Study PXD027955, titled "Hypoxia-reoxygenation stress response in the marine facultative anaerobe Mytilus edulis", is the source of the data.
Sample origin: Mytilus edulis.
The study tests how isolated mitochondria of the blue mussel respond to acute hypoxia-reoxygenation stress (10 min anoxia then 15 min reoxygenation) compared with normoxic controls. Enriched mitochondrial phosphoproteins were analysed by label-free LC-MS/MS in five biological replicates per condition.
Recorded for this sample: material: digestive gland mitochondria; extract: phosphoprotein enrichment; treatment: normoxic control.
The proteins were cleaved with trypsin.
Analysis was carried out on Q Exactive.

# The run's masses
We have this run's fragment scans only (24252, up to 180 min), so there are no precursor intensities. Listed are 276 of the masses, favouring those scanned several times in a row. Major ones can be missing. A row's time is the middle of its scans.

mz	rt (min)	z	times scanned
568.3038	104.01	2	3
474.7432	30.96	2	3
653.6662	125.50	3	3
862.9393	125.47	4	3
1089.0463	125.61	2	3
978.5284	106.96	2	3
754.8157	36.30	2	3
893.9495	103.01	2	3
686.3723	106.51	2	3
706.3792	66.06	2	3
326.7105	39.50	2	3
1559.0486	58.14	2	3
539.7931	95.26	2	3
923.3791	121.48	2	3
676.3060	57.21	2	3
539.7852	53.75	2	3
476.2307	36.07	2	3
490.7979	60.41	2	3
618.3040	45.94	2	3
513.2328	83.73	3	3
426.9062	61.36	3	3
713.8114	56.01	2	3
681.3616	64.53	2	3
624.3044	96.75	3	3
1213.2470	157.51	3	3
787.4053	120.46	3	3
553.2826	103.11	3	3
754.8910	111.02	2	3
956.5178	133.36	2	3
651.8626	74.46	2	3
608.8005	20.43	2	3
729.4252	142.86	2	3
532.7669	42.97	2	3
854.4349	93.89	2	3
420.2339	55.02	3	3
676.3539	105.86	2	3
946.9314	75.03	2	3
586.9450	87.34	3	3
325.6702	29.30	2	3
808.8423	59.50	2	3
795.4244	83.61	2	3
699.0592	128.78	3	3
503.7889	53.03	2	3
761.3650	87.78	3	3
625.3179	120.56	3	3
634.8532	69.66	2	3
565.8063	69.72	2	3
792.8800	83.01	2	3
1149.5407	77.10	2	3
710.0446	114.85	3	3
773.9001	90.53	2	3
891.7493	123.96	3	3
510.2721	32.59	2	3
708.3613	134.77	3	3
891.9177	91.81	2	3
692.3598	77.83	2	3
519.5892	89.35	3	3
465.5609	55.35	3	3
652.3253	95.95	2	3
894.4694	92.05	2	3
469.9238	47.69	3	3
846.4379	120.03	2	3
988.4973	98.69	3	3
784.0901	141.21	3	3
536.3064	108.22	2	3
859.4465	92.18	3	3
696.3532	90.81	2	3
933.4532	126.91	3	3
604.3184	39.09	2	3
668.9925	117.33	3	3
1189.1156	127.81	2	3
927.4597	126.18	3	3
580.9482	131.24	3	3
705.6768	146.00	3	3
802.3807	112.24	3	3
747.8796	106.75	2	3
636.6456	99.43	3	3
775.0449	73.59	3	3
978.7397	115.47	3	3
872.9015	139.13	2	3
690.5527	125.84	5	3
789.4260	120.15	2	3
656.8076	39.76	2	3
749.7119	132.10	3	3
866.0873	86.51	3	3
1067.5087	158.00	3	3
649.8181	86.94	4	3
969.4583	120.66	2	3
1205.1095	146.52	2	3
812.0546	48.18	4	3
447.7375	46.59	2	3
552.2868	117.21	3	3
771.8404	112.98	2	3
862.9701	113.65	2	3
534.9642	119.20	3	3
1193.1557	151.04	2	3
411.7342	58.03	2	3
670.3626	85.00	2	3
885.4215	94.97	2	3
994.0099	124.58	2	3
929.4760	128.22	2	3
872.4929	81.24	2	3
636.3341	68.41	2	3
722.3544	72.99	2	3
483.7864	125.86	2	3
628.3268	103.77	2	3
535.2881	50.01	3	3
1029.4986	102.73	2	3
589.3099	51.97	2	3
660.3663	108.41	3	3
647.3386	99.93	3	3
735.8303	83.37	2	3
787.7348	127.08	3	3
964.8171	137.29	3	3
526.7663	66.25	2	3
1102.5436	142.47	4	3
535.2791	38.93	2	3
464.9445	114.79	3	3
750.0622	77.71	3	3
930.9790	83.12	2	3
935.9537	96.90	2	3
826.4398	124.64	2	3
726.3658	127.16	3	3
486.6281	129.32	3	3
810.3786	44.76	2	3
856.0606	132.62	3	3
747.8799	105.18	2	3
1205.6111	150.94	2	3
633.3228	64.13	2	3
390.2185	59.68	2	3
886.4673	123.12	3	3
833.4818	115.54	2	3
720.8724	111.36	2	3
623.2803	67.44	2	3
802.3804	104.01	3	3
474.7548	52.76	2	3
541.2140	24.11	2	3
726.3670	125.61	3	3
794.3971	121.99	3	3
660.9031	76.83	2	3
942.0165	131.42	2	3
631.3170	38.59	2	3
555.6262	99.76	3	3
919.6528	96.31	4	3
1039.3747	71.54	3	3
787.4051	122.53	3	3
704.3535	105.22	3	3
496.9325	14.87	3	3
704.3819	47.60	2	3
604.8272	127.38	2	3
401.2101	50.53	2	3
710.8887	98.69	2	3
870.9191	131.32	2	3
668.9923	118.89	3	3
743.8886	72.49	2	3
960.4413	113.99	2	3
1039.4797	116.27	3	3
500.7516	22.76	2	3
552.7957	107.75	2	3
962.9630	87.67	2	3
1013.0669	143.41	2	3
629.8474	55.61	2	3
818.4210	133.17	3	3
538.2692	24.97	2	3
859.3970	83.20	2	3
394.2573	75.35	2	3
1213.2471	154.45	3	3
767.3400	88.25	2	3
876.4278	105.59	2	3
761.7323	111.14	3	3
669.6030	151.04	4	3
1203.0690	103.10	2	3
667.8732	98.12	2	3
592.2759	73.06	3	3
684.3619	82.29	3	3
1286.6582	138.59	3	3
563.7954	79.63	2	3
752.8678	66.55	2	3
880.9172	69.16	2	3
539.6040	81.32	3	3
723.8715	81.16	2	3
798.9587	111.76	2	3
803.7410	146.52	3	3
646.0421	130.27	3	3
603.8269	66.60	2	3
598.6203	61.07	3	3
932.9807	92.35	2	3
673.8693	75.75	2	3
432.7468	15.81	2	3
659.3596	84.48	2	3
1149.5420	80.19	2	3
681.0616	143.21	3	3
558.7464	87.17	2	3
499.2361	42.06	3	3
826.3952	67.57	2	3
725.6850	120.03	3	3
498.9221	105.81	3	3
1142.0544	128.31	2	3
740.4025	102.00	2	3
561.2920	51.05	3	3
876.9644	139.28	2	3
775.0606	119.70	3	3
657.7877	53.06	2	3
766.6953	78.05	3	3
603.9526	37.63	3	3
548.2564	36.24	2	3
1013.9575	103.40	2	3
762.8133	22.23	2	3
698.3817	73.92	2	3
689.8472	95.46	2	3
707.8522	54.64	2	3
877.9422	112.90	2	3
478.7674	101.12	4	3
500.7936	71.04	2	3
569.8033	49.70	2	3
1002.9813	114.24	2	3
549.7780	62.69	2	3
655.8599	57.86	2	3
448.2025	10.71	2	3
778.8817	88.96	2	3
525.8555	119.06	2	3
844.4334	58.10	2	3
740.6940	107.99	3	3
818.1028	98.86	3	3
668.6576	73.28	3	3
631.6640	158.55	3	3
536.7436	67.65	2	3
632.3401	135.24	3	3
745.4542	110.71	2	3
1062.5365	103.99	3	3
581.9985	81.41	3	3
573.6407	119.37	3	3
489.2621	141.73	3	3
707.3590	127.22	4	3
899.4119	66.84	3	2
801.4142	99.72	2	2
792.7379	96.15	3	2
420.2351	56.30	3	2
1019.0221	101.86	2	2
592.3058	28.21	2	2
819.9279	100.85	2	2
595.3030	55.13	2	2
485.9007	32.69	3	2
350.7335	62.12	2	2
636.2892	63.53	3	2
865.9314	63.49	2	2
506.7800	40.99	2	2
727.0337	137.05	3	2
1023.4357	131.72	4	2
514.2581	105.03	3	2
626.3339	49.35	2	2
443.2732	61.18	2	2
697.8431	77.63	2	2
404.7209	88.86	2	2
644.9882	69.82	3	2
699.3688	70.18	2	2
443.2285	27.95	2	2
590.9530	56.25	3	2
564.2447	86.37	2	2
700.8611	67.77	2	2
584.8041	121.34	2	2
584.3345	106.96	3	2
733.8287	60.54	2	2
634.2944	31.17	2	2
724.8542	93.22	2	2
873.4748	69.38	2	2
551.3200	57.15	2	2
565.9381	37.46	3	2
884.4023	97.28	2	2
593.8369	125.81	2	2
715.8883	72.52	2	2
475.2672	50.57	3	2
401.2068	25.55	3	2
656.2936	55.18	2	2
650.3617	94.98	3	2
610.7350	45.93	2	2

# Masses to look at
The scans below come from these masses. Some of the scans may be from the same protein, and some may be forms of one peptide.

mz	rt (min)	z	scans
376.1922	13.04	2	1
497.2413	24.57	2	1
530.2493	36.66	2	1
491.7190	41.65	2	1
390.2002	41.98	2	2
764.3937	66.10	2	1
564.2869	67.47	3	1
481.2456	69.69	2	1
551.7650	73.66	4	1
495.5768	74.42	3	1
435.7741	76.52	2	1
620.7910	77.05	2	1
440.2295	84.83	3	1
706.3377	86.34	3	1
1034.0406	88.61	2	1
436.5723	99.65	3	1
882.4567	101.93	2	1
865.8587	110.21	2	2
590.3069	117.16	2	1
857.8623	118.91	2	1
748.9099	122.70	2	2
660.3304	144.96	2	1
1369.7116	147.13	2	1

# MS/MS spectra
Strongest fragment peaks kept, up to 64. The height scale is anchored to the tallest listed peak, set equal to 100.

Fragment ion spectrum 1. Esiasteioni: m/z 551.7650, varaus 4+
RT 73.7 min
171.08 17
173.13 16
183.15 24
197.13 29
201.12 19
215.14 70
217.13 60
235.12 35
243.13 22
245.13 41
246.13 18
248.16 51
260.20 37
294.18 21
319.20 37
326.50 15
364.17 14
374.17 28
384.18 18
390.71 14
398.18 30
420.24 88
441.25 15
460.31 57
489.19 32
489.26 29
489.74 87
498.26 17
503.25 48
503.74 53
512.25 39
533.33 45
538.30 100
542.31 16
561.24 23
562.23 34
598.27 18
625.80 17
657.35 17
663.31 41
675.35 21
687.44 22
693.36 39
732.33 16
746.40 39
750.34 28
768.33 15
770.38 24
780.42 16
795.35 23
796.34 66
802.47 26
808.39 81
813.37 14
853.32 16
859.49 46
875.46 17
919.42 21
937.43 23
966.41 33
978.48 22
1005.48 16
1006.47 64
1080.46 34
Ranked matches:
  QSPEHPHPIPFEDC[Carbamidomethyl]LTATK [99%]
Fragment annotation: 248.16 (y2), 319.20 (y3), 374.17 (internal PFE), 398.18 (b7-18^2), 420.24 (y4), 503.25 (b9-18^2), 503.74 (b9-17^2), 512.25 (b9^2), 533.33 (y5), 542.31 (internal PHPIP), 561.24 (b5-18), 562.23 (b5-17), 598.27 (internal PEHPH), 625.80 (b11-17^2), 675.35 (y6-18), 693.36 (y6), 795.35 (b7-18), 796.34 (b7-17), 919.42 (y8-18), 937.43 (y8), 1005.48 (b9-18), 1006.47 (b9-17)
Probably co-isolated: IYRDDSTDNISILK [z=3] - 260.20 (y2), 460.31 (y4), 663.31 (b5), 687.44 (y6), 750.34 (b6), 802.47 (y7), 966.41 (b8), 1080.46 (b9)

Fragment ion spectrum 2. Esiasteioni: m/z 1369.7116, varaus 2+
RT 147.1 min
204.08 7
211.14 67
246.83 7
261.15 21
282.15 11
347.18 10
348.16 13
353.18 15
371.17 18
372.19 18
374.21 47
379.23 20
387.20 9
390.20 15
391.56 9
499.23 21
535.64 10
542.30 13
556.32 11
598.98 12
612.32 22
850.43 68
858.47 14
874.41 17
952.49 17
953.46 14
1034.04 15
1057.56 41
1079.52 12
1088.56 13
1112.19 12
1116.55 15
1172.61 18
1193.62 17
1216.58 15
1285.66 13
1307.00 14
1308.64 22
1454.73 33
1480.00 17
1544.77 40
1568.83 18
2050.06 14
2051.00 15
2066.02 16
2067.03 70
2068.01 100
Ranked matches:
  ISVPIYPC[Carbamidomethyl]LQLFDLQTPSYIENK [90%]
Fragment annotation: 261.15 (y2), 372.19 (y3-18), 379.23 (b4-18), 390.20 (y3), 850.43 (y7), 1079.52 (y9), 1454.73 (y12), 2066.02 (y17)

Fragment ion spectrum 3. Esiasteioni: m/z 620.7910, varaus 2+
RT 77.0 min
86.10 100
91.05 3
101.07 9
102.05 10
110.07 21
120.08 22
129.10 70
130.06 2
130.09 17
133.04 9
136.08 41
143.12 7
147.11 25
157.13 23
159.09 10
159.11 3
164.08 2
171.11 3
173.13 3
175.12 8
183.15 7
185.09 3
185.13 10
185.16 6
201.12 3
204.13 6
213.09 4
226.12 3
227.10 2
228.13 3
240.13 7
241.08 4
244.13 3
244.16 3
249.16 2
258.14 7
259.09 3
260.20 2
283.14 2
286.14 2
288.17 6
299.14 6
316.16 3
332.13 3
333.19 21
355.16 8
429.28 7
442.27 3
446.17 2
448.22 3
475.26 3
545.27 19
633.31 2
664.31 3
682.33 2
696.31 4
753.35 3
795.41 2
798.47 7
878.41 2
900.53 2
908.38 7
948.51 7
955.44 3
Ranked matches:
  N[Deamidated]GIC[Carbamidomethyl]LHPDWK [98%]
Fragment annotation: 86.10 (imm L/I), 110.07 (imm H), 129.10 (y1-18), 130.09 (y1-17), 133.04 (imm C(cam)), 143.12 (internal GI-28), 147.11 (y1), 159.09 (imm W), 171.11 (internal GI), 185.09 (internal PD-28), 213.09 (internal PD), 258.14 (a3), 286.14 (b3), 316.16 (y2-17), 333.19 (y2), 446.17 (b4), 448.22 (y3), 545.27 (y4), 664.31 (y5-18), 682.33 (y5), 696.31 (b6), 795.41 (y6), 908.38 (b8), 955.44 (y7)

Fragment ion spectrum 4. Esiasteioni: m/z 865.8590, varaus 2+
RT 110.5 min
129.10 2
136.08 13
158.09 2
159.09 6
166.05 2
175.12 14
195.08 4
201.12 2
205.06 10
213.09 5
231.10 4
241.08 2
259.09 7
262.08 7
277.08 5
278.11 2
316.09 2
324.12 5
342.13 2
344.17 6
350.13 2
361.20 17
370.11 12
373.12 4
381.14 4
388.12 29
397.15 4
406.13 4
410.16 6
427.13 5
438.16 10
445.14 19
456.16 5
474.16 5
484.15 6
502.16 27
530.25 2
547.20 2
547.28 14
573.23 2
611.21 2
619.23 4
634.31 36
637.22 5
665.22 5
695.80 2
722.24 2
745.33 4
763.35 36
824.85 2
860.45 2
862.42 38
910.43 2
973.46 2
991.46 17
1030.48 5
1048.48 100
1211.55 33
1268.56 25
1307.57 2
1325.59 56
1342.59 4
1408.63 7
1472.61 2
Ranked matches:
  EEM[Oxidation]GGYGEVESWWR [99%]
Fragment annotation: 136.08 (imm Y), 158.09 (y1-17), 159.09 (imm W), 175.12 (y1), 205.06 (internal M[Oxidation]G), 231.10 (a2), 241.08 (b2-18), 259.09 (b2), 262.08 (internal M[Oxidation]GG), 277.08 (internal EM[Oxidation]), 278.11 (internal GGY), 342.13 (b3-64), 344.17 (y2-17), 350.13 (internal YGE), 361.20 (y2), 388.12 (b3-18), 406.13 (b3), 445.14 (b4-18), 502.16 (b5-18), 530.25 (y3-17), 547.28 (y3), 619.23 (b6-64), 634.31 (y4), 665.22 (b6-18), 722.24 (b7-18), 745.33 (y5-18), 763.35 (y5), 862.42 (y6), 973.46 (y7-18), 991.46 (y7), 1030.48 (y8-18), 1048.48 (y8), 1211.55 (y9), 1268.56 (y10), 1307.57 (y11-18), 1325.59 (y11), 1408.63 (y12-64), 1472.61 (y12)

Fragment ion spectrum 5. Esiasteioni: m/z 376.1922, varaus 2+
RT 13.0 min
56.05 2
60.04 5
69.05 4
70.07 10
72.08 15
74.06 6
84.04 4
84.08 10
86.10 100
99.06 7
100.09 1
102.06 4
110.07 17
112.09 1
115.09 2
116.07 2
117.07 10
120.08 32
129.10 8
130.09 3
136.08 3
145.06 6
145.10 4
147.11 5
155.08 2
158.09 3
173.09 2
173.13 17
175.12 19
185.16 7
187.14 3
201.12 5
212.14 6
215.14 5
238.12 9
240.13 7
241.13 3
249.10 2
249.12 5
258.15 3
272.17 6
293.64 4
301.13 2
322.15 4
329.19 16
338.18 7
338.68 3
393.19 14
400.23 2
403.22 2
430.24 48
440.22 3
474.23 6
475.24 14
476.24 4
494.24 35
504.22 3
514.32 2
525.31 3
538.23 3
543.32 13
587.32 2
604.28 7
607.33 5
Ranked matches:
  GSLTAM[Oxidation]R [85%]
Fragment annotation: 60.04 (imm S), 74.06 (imm T), 86.10 (imm L/I), 112.09 (imm R-17), 117.07 (a2), 145.06 (b2), 158.09 (y1-17), 175.12 (y1), 240.13 (b3-18), 258.15 (y2-64), 322.15 (y2), 329.19 (y3-64), 338.68 (y6-18^2), 393.19 (y3), 430.24 (y4-64), 494.24 (y4), 543.32 (y5-64), 607.33 (y5)

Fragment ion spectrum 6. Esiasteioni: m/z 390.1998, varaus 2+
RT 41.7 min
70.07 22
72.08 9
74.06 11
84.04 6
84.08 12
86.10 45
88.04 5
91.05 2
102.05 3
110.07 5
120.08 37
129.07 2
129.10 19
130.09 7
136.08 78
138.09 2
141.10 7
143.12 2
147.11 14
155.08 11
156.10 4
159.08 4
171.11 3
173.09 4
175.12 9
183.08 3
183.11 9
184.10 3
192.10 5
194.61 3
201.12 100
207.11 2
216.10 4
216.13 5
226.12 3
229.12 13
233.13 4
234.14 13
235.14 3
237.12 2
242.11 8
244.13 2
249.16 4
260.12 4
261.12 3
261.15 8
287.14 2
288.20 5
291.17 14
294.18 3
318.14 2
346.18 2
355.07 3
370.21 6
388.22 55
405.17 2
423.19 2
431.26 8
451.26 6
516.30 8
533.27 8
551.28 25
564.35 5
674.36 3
Ranked matches:
  DLYPGSK [98%]
Fragment annotation: 70.07 (imm P), 84.08 (imm K-17), 86.10 (imm L/I), 88.04 (a1), 129.10 (y1-18), 130.09 (y1-17), 136.08 (imm Y), 147.11 (y1), 155.08 (internal PG), 194.61 (y4^2), 201.12 (a2), 216.13 (y2-18), 229.12 (b2), 233.13 (internal YP-28), 234.14 (y2), 242.11 (internal PGS), 261.12 (internal YP), 291.17 (y3), 318.14 (internal YPG), 370.21 (y4-18), 388.22 (y4), 405.17 (internal YPGS), 533.27 (y5-18), 551.28 (y5)

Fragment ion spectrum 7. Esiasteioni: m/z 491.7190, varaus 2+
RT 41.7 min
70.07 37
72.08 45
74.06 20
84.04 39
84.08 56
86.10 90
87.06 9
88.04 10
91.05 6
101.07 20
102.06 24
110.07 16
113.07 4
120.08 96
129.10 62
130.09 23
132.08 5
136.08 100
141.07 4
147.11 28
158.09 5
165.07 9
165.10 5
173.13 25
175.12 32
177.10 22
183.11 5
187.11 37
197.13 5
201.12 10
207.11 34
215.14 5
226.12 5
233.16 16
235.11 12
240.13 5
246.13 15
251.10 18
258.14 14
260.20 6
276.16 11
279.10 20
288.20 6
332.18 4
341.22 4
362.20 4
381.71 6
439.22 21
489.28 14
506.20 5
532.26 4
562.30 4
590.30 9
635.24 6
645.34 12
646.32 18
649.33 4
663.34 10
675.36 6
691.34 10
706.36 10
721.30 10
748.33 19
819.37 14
Ranked matches:
  YALEDDEK [90%]
Fragment annotation: 84.04 (imm E-18), 84.08 (imm K-17), 86.10 (imm L/I), 88.04 (imm D), 102.06 (imm E), 129.10 (y1-18), 130.09 (y1-17), 136.08 (imm Y), 147.11 (y1), 207.11 (a2), 235.11 (b2), 258.14 (y2-18), 276.16 (y2), 506.20 (y4), 635.24 (y5), 748.33 (y6), 819.37 (y7)

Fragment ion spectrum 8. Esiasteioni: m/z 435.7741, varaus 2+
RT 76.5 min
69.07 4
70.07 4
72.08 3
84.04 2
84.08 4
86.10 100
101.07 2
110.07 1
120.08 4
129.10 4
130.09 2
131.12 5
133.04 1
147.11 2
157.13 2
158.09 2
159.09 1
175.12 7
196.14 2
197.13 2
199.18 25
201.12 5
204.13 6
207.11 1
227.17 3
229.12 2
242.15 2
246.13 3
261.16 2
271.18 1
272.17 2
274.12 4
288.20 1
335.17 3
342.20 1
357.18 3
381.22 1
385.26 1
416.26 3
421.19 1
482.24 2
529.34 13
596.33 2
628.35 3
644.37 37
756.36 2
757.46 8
Ranked matches:
  IIDIQLR [99%]
Fragment annotation: 84.04 (imm Q-17), 86.10 (imm L/I), 101.07 (imm Q), 158.09 (y1-17), 175.12 (y1), 199.18 (a2), 201.12 (internal ID-28), 227.17 (b2), 229.12 (internal ID), 242.15 (internal IQ), 271.18 (y2-17), 288.20 (y2), 342.20 (b3), 357.18 (internal DIQ), 416.26 (y3), 529.34 (y4), 644.37 (y5), 757.46 (y6)

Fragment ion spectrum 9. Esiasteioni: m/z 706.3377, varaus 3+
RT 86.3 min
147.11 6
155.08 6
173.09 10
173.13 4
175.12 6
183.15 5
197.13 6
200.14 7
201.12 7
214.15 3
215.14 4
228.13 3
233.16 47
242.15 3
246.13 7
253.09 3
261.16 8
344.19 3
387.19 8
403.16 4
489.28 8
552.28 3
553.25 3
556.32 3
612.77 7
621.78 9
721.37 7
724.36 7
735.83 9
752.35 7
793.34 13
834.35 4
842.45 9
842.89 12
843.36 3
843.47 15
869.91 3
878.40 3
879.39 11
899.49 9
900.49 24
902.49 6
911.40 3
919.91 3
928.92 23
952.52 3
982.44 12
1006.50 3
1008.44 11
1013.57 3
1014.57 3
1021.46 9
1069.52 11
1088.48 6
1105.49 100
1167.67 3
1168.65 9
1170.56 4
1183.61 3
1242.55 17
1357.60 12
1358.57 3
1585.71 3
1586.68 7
Ranked matches:
  FITAVDIDHPEC[Carbamidomethyl]TENLSR [99%]
Fragment annotation: 155.08 (internal TA-18), 173.09 (internal TA), 173.13 (internal LS-28), 175.12 (y1), 197.13 (internal IT-18), 200.14 (internal NL-28), 201.12 (internal LS), 215.14 (internal IT), 228.13 (internal NL), 233.16 (a2), 253.09 (internal DH), 261.16 (b2), 344.19 (b3-18), 387.19 (internal TAVD), 489.28 (y4), 553.25 (y9^2), 612.77 (y10-18^2), 621.78 (y10^2), 735.83 (y12^2), 793.34 (y13^2), 842.89 (y14^2), 878.40 (y15^2), 879.39 (y7), 919.91 (b16-17^2), 928.92 (y16^2), 1008.44 (y8), 1088.48 (y9-17), 1105.49 (y9), 1242.55 (y10), 1357.60 (y11), 1585.71 (y13)

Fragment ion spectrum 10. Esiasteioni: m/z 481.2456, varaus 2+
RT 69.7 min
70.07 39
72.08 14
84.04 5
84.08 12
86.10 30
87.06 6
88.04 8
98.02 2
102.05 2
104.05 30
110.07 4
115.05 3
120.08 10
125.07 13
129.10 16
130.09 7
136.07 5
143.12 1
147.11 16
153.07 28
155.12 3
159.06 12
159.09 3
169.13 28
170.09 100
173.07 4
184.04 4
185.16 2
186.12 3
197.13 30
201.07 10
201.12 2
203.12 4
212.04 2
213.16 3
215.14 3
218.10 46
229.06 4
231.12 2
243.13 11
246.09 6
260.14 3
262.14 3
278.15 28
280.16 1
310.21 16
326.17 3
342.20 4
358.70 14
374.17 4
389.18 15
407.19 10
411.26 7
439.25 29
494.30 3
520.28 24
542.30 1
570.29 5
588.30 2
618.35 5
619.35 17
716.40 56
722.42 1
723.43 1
Ranked matches:
  NMPVLEMK [99%]
Fragment annotation: 70.07 (imm P), 72.08 (imm V), 84.04 (imm E-18), 84.08 (imm K-17), 86.10 (imm L/I), 87.06 (a1), 102.05 (imm E), 104.05 (imm M), 129.10 (y1-18), 130.09 (y1-17), 147.11 (y1), 169.13 (internal PV-28), 185.16 (internal VL-28), 197.13 (internal PV), 213.16 (internal VL), 215.14 (internal LE-28), 218.10 (a2), 229.06 (b2-17), 243.13 (internal LE), 246.09 (b2), 260.14 (y2-18), 278.15 (y2), 310.21 (internal PVL), 342.20 (internal VLE), 358.70 (y6^2), 374.17 (internal LEM), 389.18 (y3-18), 407.19 (y3), 439.25 (internal PVLE), 520.28 (y4), 570.29 (internal PVLEM), 619.35 (y5), 716.40 (y6)

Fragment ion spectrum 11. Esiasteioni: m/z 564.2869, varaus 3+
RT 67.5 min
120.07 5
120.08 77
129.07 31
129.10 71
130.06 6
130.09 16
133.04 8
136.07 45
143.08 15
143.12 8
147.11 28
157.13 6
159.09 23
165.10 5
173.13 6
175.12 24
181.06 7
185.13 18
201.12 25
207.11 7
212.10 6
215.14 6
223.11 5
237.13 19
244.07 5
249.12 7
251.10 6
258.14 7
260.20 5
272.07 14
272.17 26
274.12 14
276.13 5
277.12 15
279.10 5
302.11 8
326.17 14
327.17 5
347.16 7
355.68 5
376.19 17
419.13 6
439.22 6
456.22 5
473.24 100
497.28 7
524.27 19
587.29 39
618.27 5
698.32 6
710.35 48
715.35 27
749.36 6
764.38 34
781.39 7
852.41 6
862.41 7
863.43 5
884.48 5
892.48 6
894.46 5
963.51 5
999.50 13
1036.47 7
Ranked matches:
  IAVNTGVSSFQNPGGSR [99%]
Fragment annotation: 120.08 (imm F), 157.13 (a2), 175.12 (y1), 185.13 (b2), 212.10 (internal PGG), 237.13 (y5^2), 258.14 (internal TGV), 376.19 (y4), 456.22 (y5-17), 473.24 (y5), 587.29 (y6), 698.32 (y7-17), 715.35 (y7), 862.41 (y8), 1036.47 (y10)

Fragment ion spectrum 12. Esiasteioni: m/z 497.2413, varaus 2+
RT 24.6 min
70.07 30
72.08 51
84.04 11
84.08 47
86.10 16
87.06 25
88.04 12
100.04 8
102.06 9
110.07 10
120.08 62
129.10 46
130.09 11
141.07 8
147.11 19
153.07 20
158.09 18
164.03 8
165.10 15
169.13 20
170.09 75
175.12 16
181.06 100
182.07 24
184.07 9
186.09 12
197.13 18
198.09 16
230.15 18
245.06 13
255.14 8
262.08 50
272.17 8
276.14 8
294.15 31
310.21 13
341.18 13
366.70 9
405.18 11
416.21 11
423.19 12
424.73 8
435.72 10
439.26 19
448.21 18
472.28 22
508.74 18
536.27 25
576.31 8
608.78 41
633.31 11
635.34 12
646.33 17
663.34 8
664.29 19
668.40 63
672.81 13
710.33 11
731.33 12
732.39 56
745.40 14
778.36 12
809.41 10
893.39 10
Ranked matches:
  NM[Oxidation]PVLEM[Oxidation]K [99%]
Fragment annotation: 70.07 (imm P), 72.08 (imm V), 84.04 (imm E-18), 84.08 (imm K-17), 86.10 (imm L/I), 87.06 (a1), 102.06 (imm E), 129.10 (y1-18), 130.09 (y1-17), 147.11 (y1), 198.09 (b2-64), 230.15 (y2-64), 245.06 (b2-17), 262.08 (b2), 276.14 (y2-18), 294.15 (y2), 310.21 (internal PVL), 366.70 (y6^2), 405.18 (y3-18), 423.19 (y3), 439.26 (internal PVLE), 472.28 (y4-64), 536.27 (y4), 635.34 (y5), 668.40 (y6-64), 732.39 (y6)

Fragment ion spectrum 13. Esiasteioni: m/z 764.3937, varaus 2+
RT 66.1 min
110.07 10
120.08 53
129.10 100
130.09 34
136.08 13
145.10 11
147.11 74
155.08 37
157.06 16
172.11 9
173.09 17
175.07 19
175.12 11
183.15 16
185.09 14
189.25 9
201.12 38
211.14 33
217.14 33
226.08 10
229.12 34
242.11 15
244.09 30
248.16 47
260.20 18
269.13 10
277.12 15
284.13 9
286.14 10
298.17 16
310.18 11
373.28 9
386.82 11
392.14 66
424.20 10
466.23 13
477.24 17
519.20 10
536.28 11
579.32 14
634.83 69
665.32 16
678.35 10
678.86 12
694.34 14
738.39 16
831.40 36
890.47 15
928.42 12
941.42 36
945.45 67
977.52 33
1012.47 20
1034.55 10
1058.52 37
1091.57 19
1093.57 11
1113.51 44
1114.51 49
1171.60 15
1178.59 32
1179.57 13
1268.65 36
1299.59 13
Ranked matches:
  ATSPLLNHDLSMTK [99%]
Fragment annotation: 110.07 (imm H), 129.10 (y1-18), 130.09 (y1-17), 145.10 (a2), 147.11 (y1), 155.08 (b2-18), 173.09 (b2), 242.11 (b3-18), 248.16 (y2), 286.14 (internal TSP), 298.17 (internal SPL), 466.23 (y4), 579.32 (y5), 634.83 (y11^2), 678.35 (y12^2), 694.34 (y6), 831.40 (y7), 928.42 (y8-17), 945.45 (y8), 1058.52 (y9), 1171.60 (y10), 1268.65 (y11)

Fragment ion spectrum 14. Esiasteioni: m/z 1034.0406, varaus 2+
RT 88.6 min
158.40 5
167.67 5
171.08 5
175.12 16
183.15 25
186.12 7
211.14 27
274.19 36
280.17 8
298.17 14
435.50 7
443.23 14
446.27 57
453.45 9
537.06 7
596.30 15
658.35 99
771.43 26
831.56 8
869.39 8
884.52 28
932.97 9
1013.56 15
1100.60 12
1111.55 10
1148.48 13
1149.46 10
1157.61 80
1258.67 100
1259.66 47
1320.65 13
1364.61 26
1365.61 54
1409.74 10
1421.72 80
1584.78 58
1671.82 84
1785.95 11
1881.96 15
Ranked matches:
  GKPLSYYTGSELLPDTVAR [99%]
Fragment annotation: 175.12 (y1), 183.15 (internal PL-28), 186.12 (b2), 211.14 (internal PL), 280.17 (internal PLS-18), 298.17 (internal PLS), 446.27 (y4), 658.35 (y6), 771.43 (y7), 884.52 (y8), 932.97 (y17-17^2), 1013.56 (y9), 1100.60 (y10), 1157.61 (y11), 1258.67 (y12), 1409.74 (b13), 1421.72 (y13), 1584.78 (y14), 1671.82 (y15), 1881.96 (y17)

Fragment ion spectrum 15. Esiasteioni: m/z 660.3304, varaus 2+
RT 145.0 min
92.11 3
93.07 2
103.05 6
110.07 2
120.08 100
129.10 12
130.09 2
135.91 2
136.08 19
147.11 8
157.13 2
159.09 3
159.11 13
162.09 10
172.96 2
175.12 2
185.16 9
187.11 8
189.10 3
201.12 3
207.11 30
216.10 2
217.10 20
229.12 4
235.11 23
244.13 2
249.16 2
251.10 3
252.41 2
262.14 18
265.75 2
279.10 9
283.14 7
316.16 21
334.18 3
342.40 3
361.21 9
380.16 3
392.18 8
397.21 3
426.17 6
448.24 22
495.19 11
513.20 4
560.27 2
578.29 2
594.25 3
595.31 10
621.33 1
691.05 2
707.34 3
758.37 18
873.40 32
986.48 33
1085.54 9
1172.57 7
Ranked matches:
  FSVLDYFSVDK [99%]
Fragment annotation: 120.08 (imm F), 129.10 (y1-18), 130.09 (y1-17), 136.08 (imm Y), 147.11 (y1), 159.11 (internal SV-28), 187.11 (internal SV), 201.12 (internal LD-28), 207.11 (a2), 217.10 (b2-18), 229.12 (internal LD), 235.11 (b2), 244.13 (y2-18), 251.10 (internal DY-28), 262.14 (y2), 279.10 (internal DY), 316.16 (b3-18), 334.18 (b3), 361.21 (y3), 392.18 (internal LDY), 426.17 (internal DYF), 448.24 (y4), 513.20 (internal DYFS), 595.31 (y5), 707.34 (b6-18), 758.37 (y6), 873.40 (y7), 986.48 (y8), 1085.54 (y9), 1172.57 (y10)

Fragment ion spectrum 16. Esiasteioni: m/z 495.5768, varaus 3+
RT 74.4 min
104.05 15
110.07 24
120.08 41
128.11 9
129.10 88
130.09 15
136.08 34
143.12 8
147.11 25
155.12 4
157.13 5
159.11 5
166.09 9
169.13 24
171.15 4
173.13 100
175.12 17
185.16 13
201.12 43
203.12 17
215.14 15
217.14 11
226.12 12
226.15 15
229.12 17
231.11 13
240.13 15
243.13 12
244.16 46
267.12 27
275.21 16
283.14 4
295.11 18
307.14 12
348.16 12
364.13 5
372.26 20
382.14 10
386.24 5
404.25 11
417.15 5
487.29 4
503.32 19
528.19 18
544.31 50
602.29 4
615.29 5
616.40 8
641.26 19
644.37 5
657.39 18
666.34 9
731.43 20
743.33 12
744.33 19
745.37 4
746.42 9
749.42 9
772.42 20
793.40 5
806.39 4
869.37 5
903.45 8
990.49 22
Ranked matches:
  TVM[Oxidation]FSMDLGDKPK [99%]
Fragment annotation: 104.05 (imm M), 120.08 (imm F), 129.10 (y1-18), 130.09 (y1-17), 147.11 (y1), 173.13 (a2), 201.12 (b2), 226.15 (y2-18), 229.12 (internal DL), 244.16 (y2), 267.12 (internal M[Oxidation]F-28), 295.11 (internal M[Oxidation]F), 348.16 (b3), 364.13 (internal M[Oxidation]FS-18), 372.26 (y3), 382.14 (internal M[Oxidation]FS), 487.29 (y4), 544.31 (y5), 657.39 (y6), 772.42 (y7), 903.45 (y8), 990.49 (y9)

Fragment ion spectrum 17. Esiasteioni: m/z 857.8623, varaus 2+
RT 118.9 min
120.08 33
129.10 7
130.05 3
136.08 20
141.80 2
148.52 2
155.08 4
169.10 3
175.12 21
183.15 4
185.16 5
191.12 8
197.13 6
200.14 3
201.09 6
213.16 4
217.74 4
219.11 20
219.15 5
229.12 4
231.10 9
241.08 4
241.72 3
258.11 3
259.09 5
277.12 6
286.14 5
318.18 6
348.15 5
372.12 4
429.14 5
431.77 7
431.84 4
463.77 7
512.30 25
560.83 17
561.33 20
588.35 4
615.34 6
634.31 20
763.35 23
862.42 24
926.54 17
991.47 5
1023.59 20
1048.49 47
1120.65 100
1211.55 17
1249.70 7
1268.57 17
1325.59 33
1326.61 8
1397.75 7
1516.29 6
Compared with scan 4, this peptide measures about 15.99 Da lighter. The peaks in common include that scan's y4, y5, y6, y7, y8, y9, y10 and y11.
Ranked matches:
  EEMGGYGEVESWWR [99%]
Fragment annotation: 136.08 (imm Y), 175.12 (y1), 231.10 (a2), 241.08 (b2-18), 259.09 (b2), 286.14 (internal GEV), 372.12 (b3-18), 429.14 (b4-18), 634.31 (y4), 763.35 (y5), 862.42 (y6), 991.47 (y7), 1048.49 (y8), 1211.55 (y9), 1268.57 (y10), 1325.59 (y11)

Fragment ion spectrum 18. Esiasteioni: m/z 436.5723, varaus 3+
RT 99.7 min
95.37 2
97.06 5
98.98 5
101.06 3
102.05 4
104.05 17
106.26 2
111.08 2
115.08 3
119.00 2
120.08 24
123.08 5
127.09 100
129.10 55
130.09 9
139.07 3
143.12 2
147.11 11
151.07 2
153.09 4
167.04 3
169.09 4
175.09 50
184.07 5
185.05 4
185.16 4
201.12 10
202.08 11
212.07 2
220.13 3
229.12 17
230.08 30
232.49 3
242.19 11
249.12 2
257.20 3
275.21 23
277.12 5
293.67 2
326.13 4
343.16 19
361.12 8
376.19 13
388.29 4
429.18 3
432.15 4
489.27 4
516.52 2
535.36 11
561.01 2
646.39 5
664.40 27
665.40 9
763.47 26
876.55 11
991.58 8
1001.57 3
Ranked matches:
  AMNDLVEFLKK [99%]
Fragment annotation: 102.05 (imm E), 104.05 (imm M), 120.08 (imm F), 129.10 (y1-18), 130.09 (y1-17), 147.11 (y1), 175.09 (a2), 257.20 (y2-18), 275.21 (y2), 343.16 (internal NDL), 361.12 (internal MND), 376.19 (internal VEF), 388.29 (y3), 432.15 (b4), 489.27 (internal LVEF), 535.36 (y4), 646.39 (y5-18), 664.40 (y5), 763.47 (y6), 876.55 (y7), 991.58 (y8)

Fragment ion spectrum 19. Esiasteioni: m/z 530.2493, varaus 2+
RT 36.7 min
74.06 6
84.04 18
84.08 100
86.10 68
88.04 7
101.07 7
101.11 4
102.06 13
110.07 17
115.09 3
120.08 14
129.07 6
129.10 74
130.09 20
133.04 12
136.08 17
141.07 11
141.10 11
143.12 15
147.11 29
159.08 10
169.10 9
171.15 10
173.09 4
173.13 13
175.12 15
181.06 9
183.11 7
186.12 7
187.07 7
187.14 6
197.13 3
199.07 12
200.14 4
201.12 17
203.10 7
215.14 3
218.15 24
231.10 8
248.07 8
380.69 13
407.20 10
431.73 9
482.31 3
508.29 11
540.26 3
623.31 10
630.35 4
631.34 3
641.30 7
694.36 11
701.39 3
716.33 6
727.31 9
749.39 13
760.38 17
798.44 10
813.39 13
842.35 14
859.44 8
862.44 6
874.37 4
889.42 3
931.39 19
Ranked matches:
  KGFSC[Carbamidomethyl]FDAK [99%]
Fragment annotation: 84.08 (imm K-17), 88.04 (imm D), 101.11 (a1), 120.08 (imm F), 129.10 (y1-18), 130.09 (y1-17), 133.04 (imm C(cam)), 147.11 (y1), 169.10 (b2-17), 186.12 (b2), 200.14 (y2-18), 201.12 (y2-17), 218.15 (y2), 727.31 (y6), 842.35 (b7), 874.37 (y7), 931.39 (y8)

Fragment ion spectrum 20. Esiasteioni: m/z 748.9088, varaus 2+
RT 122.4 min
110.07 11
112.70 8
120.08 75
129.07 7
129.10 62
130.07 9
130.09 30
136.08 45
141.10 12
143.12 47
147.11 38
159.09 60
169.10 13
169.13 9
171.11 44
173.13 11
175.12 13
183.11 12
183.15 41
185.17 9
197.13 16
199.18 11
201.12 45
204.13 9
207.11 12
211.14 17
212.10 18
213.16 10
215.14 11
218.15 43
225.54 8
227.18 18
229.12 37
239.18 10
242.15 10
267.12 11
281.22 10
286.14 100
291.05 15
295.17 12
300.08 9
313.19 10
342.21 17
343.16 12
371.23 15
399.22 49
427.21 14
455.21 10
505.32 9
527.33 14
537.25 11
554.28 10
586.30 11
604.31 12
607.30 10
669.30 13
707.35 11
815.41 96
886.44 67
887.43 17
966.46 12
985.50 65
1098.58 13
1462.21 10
Ranked matches:
  GLDLLVAPNGWVDK [99%]
Fragment annotation: 129.10 (y1-18), 130.09 (y1-17), 141.10 (internal AP-28), 143.12 (a2), 147.11 (y1), 159.09 (imm W), 169.10 (internal AP), 171.11 (b2), 185.17 (internal LV-28), 199.18 (internal LL-28), 201.12 (internal LD-28), 212.10 (internal PN), 213.16 (internal LV), 227.18 (internal LL), 229.12 (internal LD), 286.14 (b3), 371.23 (a4), 399.22 (b4), 455.21 (internal PNGW), 586.30 (y5-18), 604.31 (y5), 669.30 (internal PNGWVD), 815.41 (y7), 886.44 (y8), 985.50 (y9), 1098.58 (y10)

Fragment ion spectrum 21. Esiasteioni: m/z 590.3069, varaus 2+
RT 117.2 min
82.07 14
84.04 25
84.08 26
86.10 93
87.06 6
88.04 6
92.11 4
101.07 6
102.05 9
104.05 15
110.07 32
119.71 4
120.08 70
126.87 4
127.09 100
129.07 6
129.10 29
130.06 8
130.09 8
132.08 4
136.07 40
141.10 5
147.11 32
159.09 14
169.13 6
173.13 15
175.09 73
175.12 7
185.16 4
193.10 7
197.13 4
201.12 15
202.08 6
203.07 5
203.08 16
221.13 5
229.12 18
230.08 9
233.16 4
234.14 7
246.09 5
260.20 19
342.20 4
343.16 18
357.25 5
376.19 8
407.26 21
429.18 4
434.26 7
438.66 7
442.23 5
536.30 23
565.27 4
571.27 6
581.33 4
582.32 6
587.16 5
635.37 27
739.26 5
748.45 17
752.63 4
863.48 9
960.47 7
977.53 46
Compared with scan 18, this peptide measures about 128.10 Da lighter. The peaks in common include scan 18's y1. Shifted by that mass: that scan's y3 to 260.20 (y2 here), y4 to 407.26 (y3 here), y5 to 536.30 (y4 here), y6 to 635.37 (y5 here), y7 to 748.45 (y6 here).
Ranked matches:
  AMNDLVEFLK [99%]
Fragment annotation: 84.04 (imm E-18), 84.08 (imm K-17), 86.10 (imm L/I), 87.06 (imm N), 88.04 (imm D), 102.05 (imm E), 104.05 (imm M), 120.08 (imm F), 129.10 (y1-18), 130.09 (y1-17), 147.11 (y1), 175.09 (a2), 201.12 (internal DL-28), 202.08 (internal ND-28), 203.08 (b2), 229.12 (internal DL), 230.08 (internal ND), 246.09 (internal MN), 260.20 (y2), 342.20 (internal LVE), 343.16 (internal NDL), 376.19 (internal VEF), 407.26 (y3), 442.23 (internal NDLV), 536.30 (y4), 635.37 (y5), 748.45 (y6), 863.48 (y7), 977.53 (y8)

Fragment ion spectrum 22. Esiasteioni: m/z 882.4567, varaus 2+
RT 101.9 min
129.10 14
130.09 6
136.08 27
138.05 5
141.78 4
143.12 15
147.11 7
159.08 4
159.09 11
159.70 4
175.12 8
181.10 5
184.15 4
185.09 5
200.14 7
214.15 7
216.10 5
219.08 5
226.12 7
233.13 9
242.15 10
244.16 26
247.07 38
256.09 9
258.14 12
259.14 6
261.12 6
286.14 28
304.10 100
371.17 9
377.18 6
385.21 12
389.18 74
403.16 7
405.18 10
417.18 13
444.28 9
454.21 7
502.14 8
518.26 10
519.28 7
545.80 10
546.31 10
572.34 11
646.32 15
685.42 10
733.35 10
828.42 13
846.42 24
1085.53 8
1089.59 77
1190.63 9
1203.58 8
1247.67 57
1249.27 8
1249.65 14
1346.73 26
Ranked matches: unassigned

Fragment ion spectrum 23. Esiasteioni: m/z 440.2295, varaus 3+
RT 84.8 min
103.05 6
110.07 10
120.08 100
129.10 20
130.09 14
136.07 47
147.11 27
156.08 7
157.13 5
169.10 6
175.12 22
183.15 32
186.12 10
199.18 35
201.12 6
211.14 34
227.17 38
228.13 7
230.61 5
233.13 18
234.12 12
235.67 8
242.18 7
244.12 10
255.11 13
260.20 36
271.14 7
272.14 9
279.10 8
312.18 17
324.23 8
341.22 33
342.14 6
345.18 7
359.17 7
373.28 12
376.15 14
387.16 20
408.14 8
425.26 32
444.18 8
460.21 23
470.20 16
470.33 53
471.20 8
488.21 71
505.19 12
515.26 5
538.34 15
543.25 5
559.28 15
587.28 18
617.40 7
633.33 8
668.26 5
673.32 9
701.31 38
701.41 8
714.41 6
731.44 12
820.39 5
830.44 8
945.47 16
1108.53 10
Ranked matches:
  LPYDEYILHR [99%]
Fragment annotation: 110.07 (imm H), 136.07 (imm Y), 175.12 (y1), 183.15 (a2), 211.14 (b2), 312.18 (y2), 376.15 (internal PYD), 408.14 (internal YDE), 425.26 (y3), 505.19 (internal PYDE), 538.34 (y4), 701.41 (y5), 830.44 (y6), 945.47 (y7), 1108.53 (y8)
Probably co-isolated: DRDTVNFPILK [z=3] - 147.11 (y1), 260.20 (y2), 272.14 (b2), 373.28 (y3), 387.16 (b3), 470.33 (y4), 488.21 (b4), 587.28 (b5), 617.40 (y5), 731.44 (y6)

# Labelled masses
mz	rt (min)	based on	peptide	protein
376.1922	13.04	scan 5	GSLTAM[Oxidation]R	Glutathione S-transferase kappa (A0A8S3UEG8)
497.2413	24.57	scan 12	NM[Oxidation]PVLEM[Oxidation]K	COI
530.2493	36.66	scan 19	KGFSC[Carbamidomethyl]FDAK	ADAM17 (A0A8S3VAE9)
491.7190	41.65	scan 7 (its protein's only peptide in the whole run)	YALEDDEK	Uncharacterized protein (A0A8S3SEC9) (rests on one peptide)
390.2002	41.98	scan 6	DLYPGSK	COI
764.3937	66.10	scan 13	ATSPLLNHDLSMTK	CUB domain-containing protein (A0A8S3R355)
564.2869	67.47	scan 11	IAVNTGVSSFQNPGGSR	ADAM17 (A0A8S3VAE9)
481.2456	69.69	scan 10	NMPVLEMK	COI
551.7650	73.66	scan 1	QSPEHPHPIPFEDC[Carbamidomethyl]LTATK	Alpha/beta hydrolase fold-3 domain-containing protein (A0A8S3QRD0)
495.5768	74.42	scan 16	TVM[Oxidation]FSMDLGDKPK	TMED2 (A0A8S3VIF2)
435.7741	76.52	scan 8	IIDIQLR	CUB domain-containing protein (A0A8S3R355)
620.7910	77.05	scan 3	N[Deamidated]GIC[Carbamidomethyl]LHPDWK	CUB domain-containing protein (A0A8S3R355)
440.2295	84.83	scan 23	LPYDEYILHR	CUB domain-containing protein (A0A8S3R355)
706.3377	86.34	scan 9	FITAVDIDHPEC[Carbamidomethyl]TENLSR	Glutathione S-transferase kappa (A0A8S3UEG8)
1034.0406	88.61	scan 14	GKPLSYYTGSELLPDTVAR	CUB domain-containing protein (A0A8S3R355)
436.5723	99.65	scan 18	AMNDLVEFLKK	Alpha/beta hydrolase fold-3 domain-containing protein (A0A8S3QRD0)
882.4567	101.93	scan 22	not assigned	-
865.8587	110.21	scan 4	EEM[Oxidation]GGYGEVESWWR	COI
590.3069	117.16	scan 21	AMNDLVEFLK	Alpha/beta hydrolase fold-3 domain-containing protein (A0A8S3QRD0)
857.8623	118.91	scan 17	EEMGGYGEVESWWR	COI
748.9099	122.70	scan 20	GLDLLVAPNGWVDK	ALOX5 (A0A8S3RGS5)
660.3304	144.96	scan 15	FSVLDYFSVDK	ADAM17 (A0A8S3VAE9)
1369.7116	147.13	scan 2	ISVPIYPC[Carbamidomethyl]LQLFDLQTPSYIENK	Alpha/beta hydrolase fold-3 domain-containing protein (A0A8S3QRD0)

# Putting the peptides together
- Scans 1, 2, 18 and 21: 4 peptides of Alpha/beta hydrolase fold-3 domain-containing protein (MEDL_12315, A0A8S3QRD0). These scans cover residues 190-208, 249-271 and 434-444 of its 446 residues.
- Scans 3, 8, 13, 14 and 23: 5 peptides of CUB domain-containing protein (MEDL_17712, A0A8S3R355). These scans cover residues 111-117, 607-616, 779-797, 900-913 and 962-971 of its 1043 residues.
- Scans 4, 6, 10, 12 and 17: 3 peptides of Cytochrome c oxidase subunit 1 (COI, P41774). These scans cover residues 8-21, 188-195 and 517-523 of its 551 residues.
- Scans 5 and 9: 2 peptides of Glutathione S-transferase kappa (MEDL_56366, A0A8S3UEG8). These scans cover residues 104-128 of its 235 residues.
- Scans 11, 15 and 19: 3 peptides of ADAM17 (MEDL_63361, A0A8S3VAE9). These scans cover residues 298-314, 383-391 and 570-580 of its 676 residues.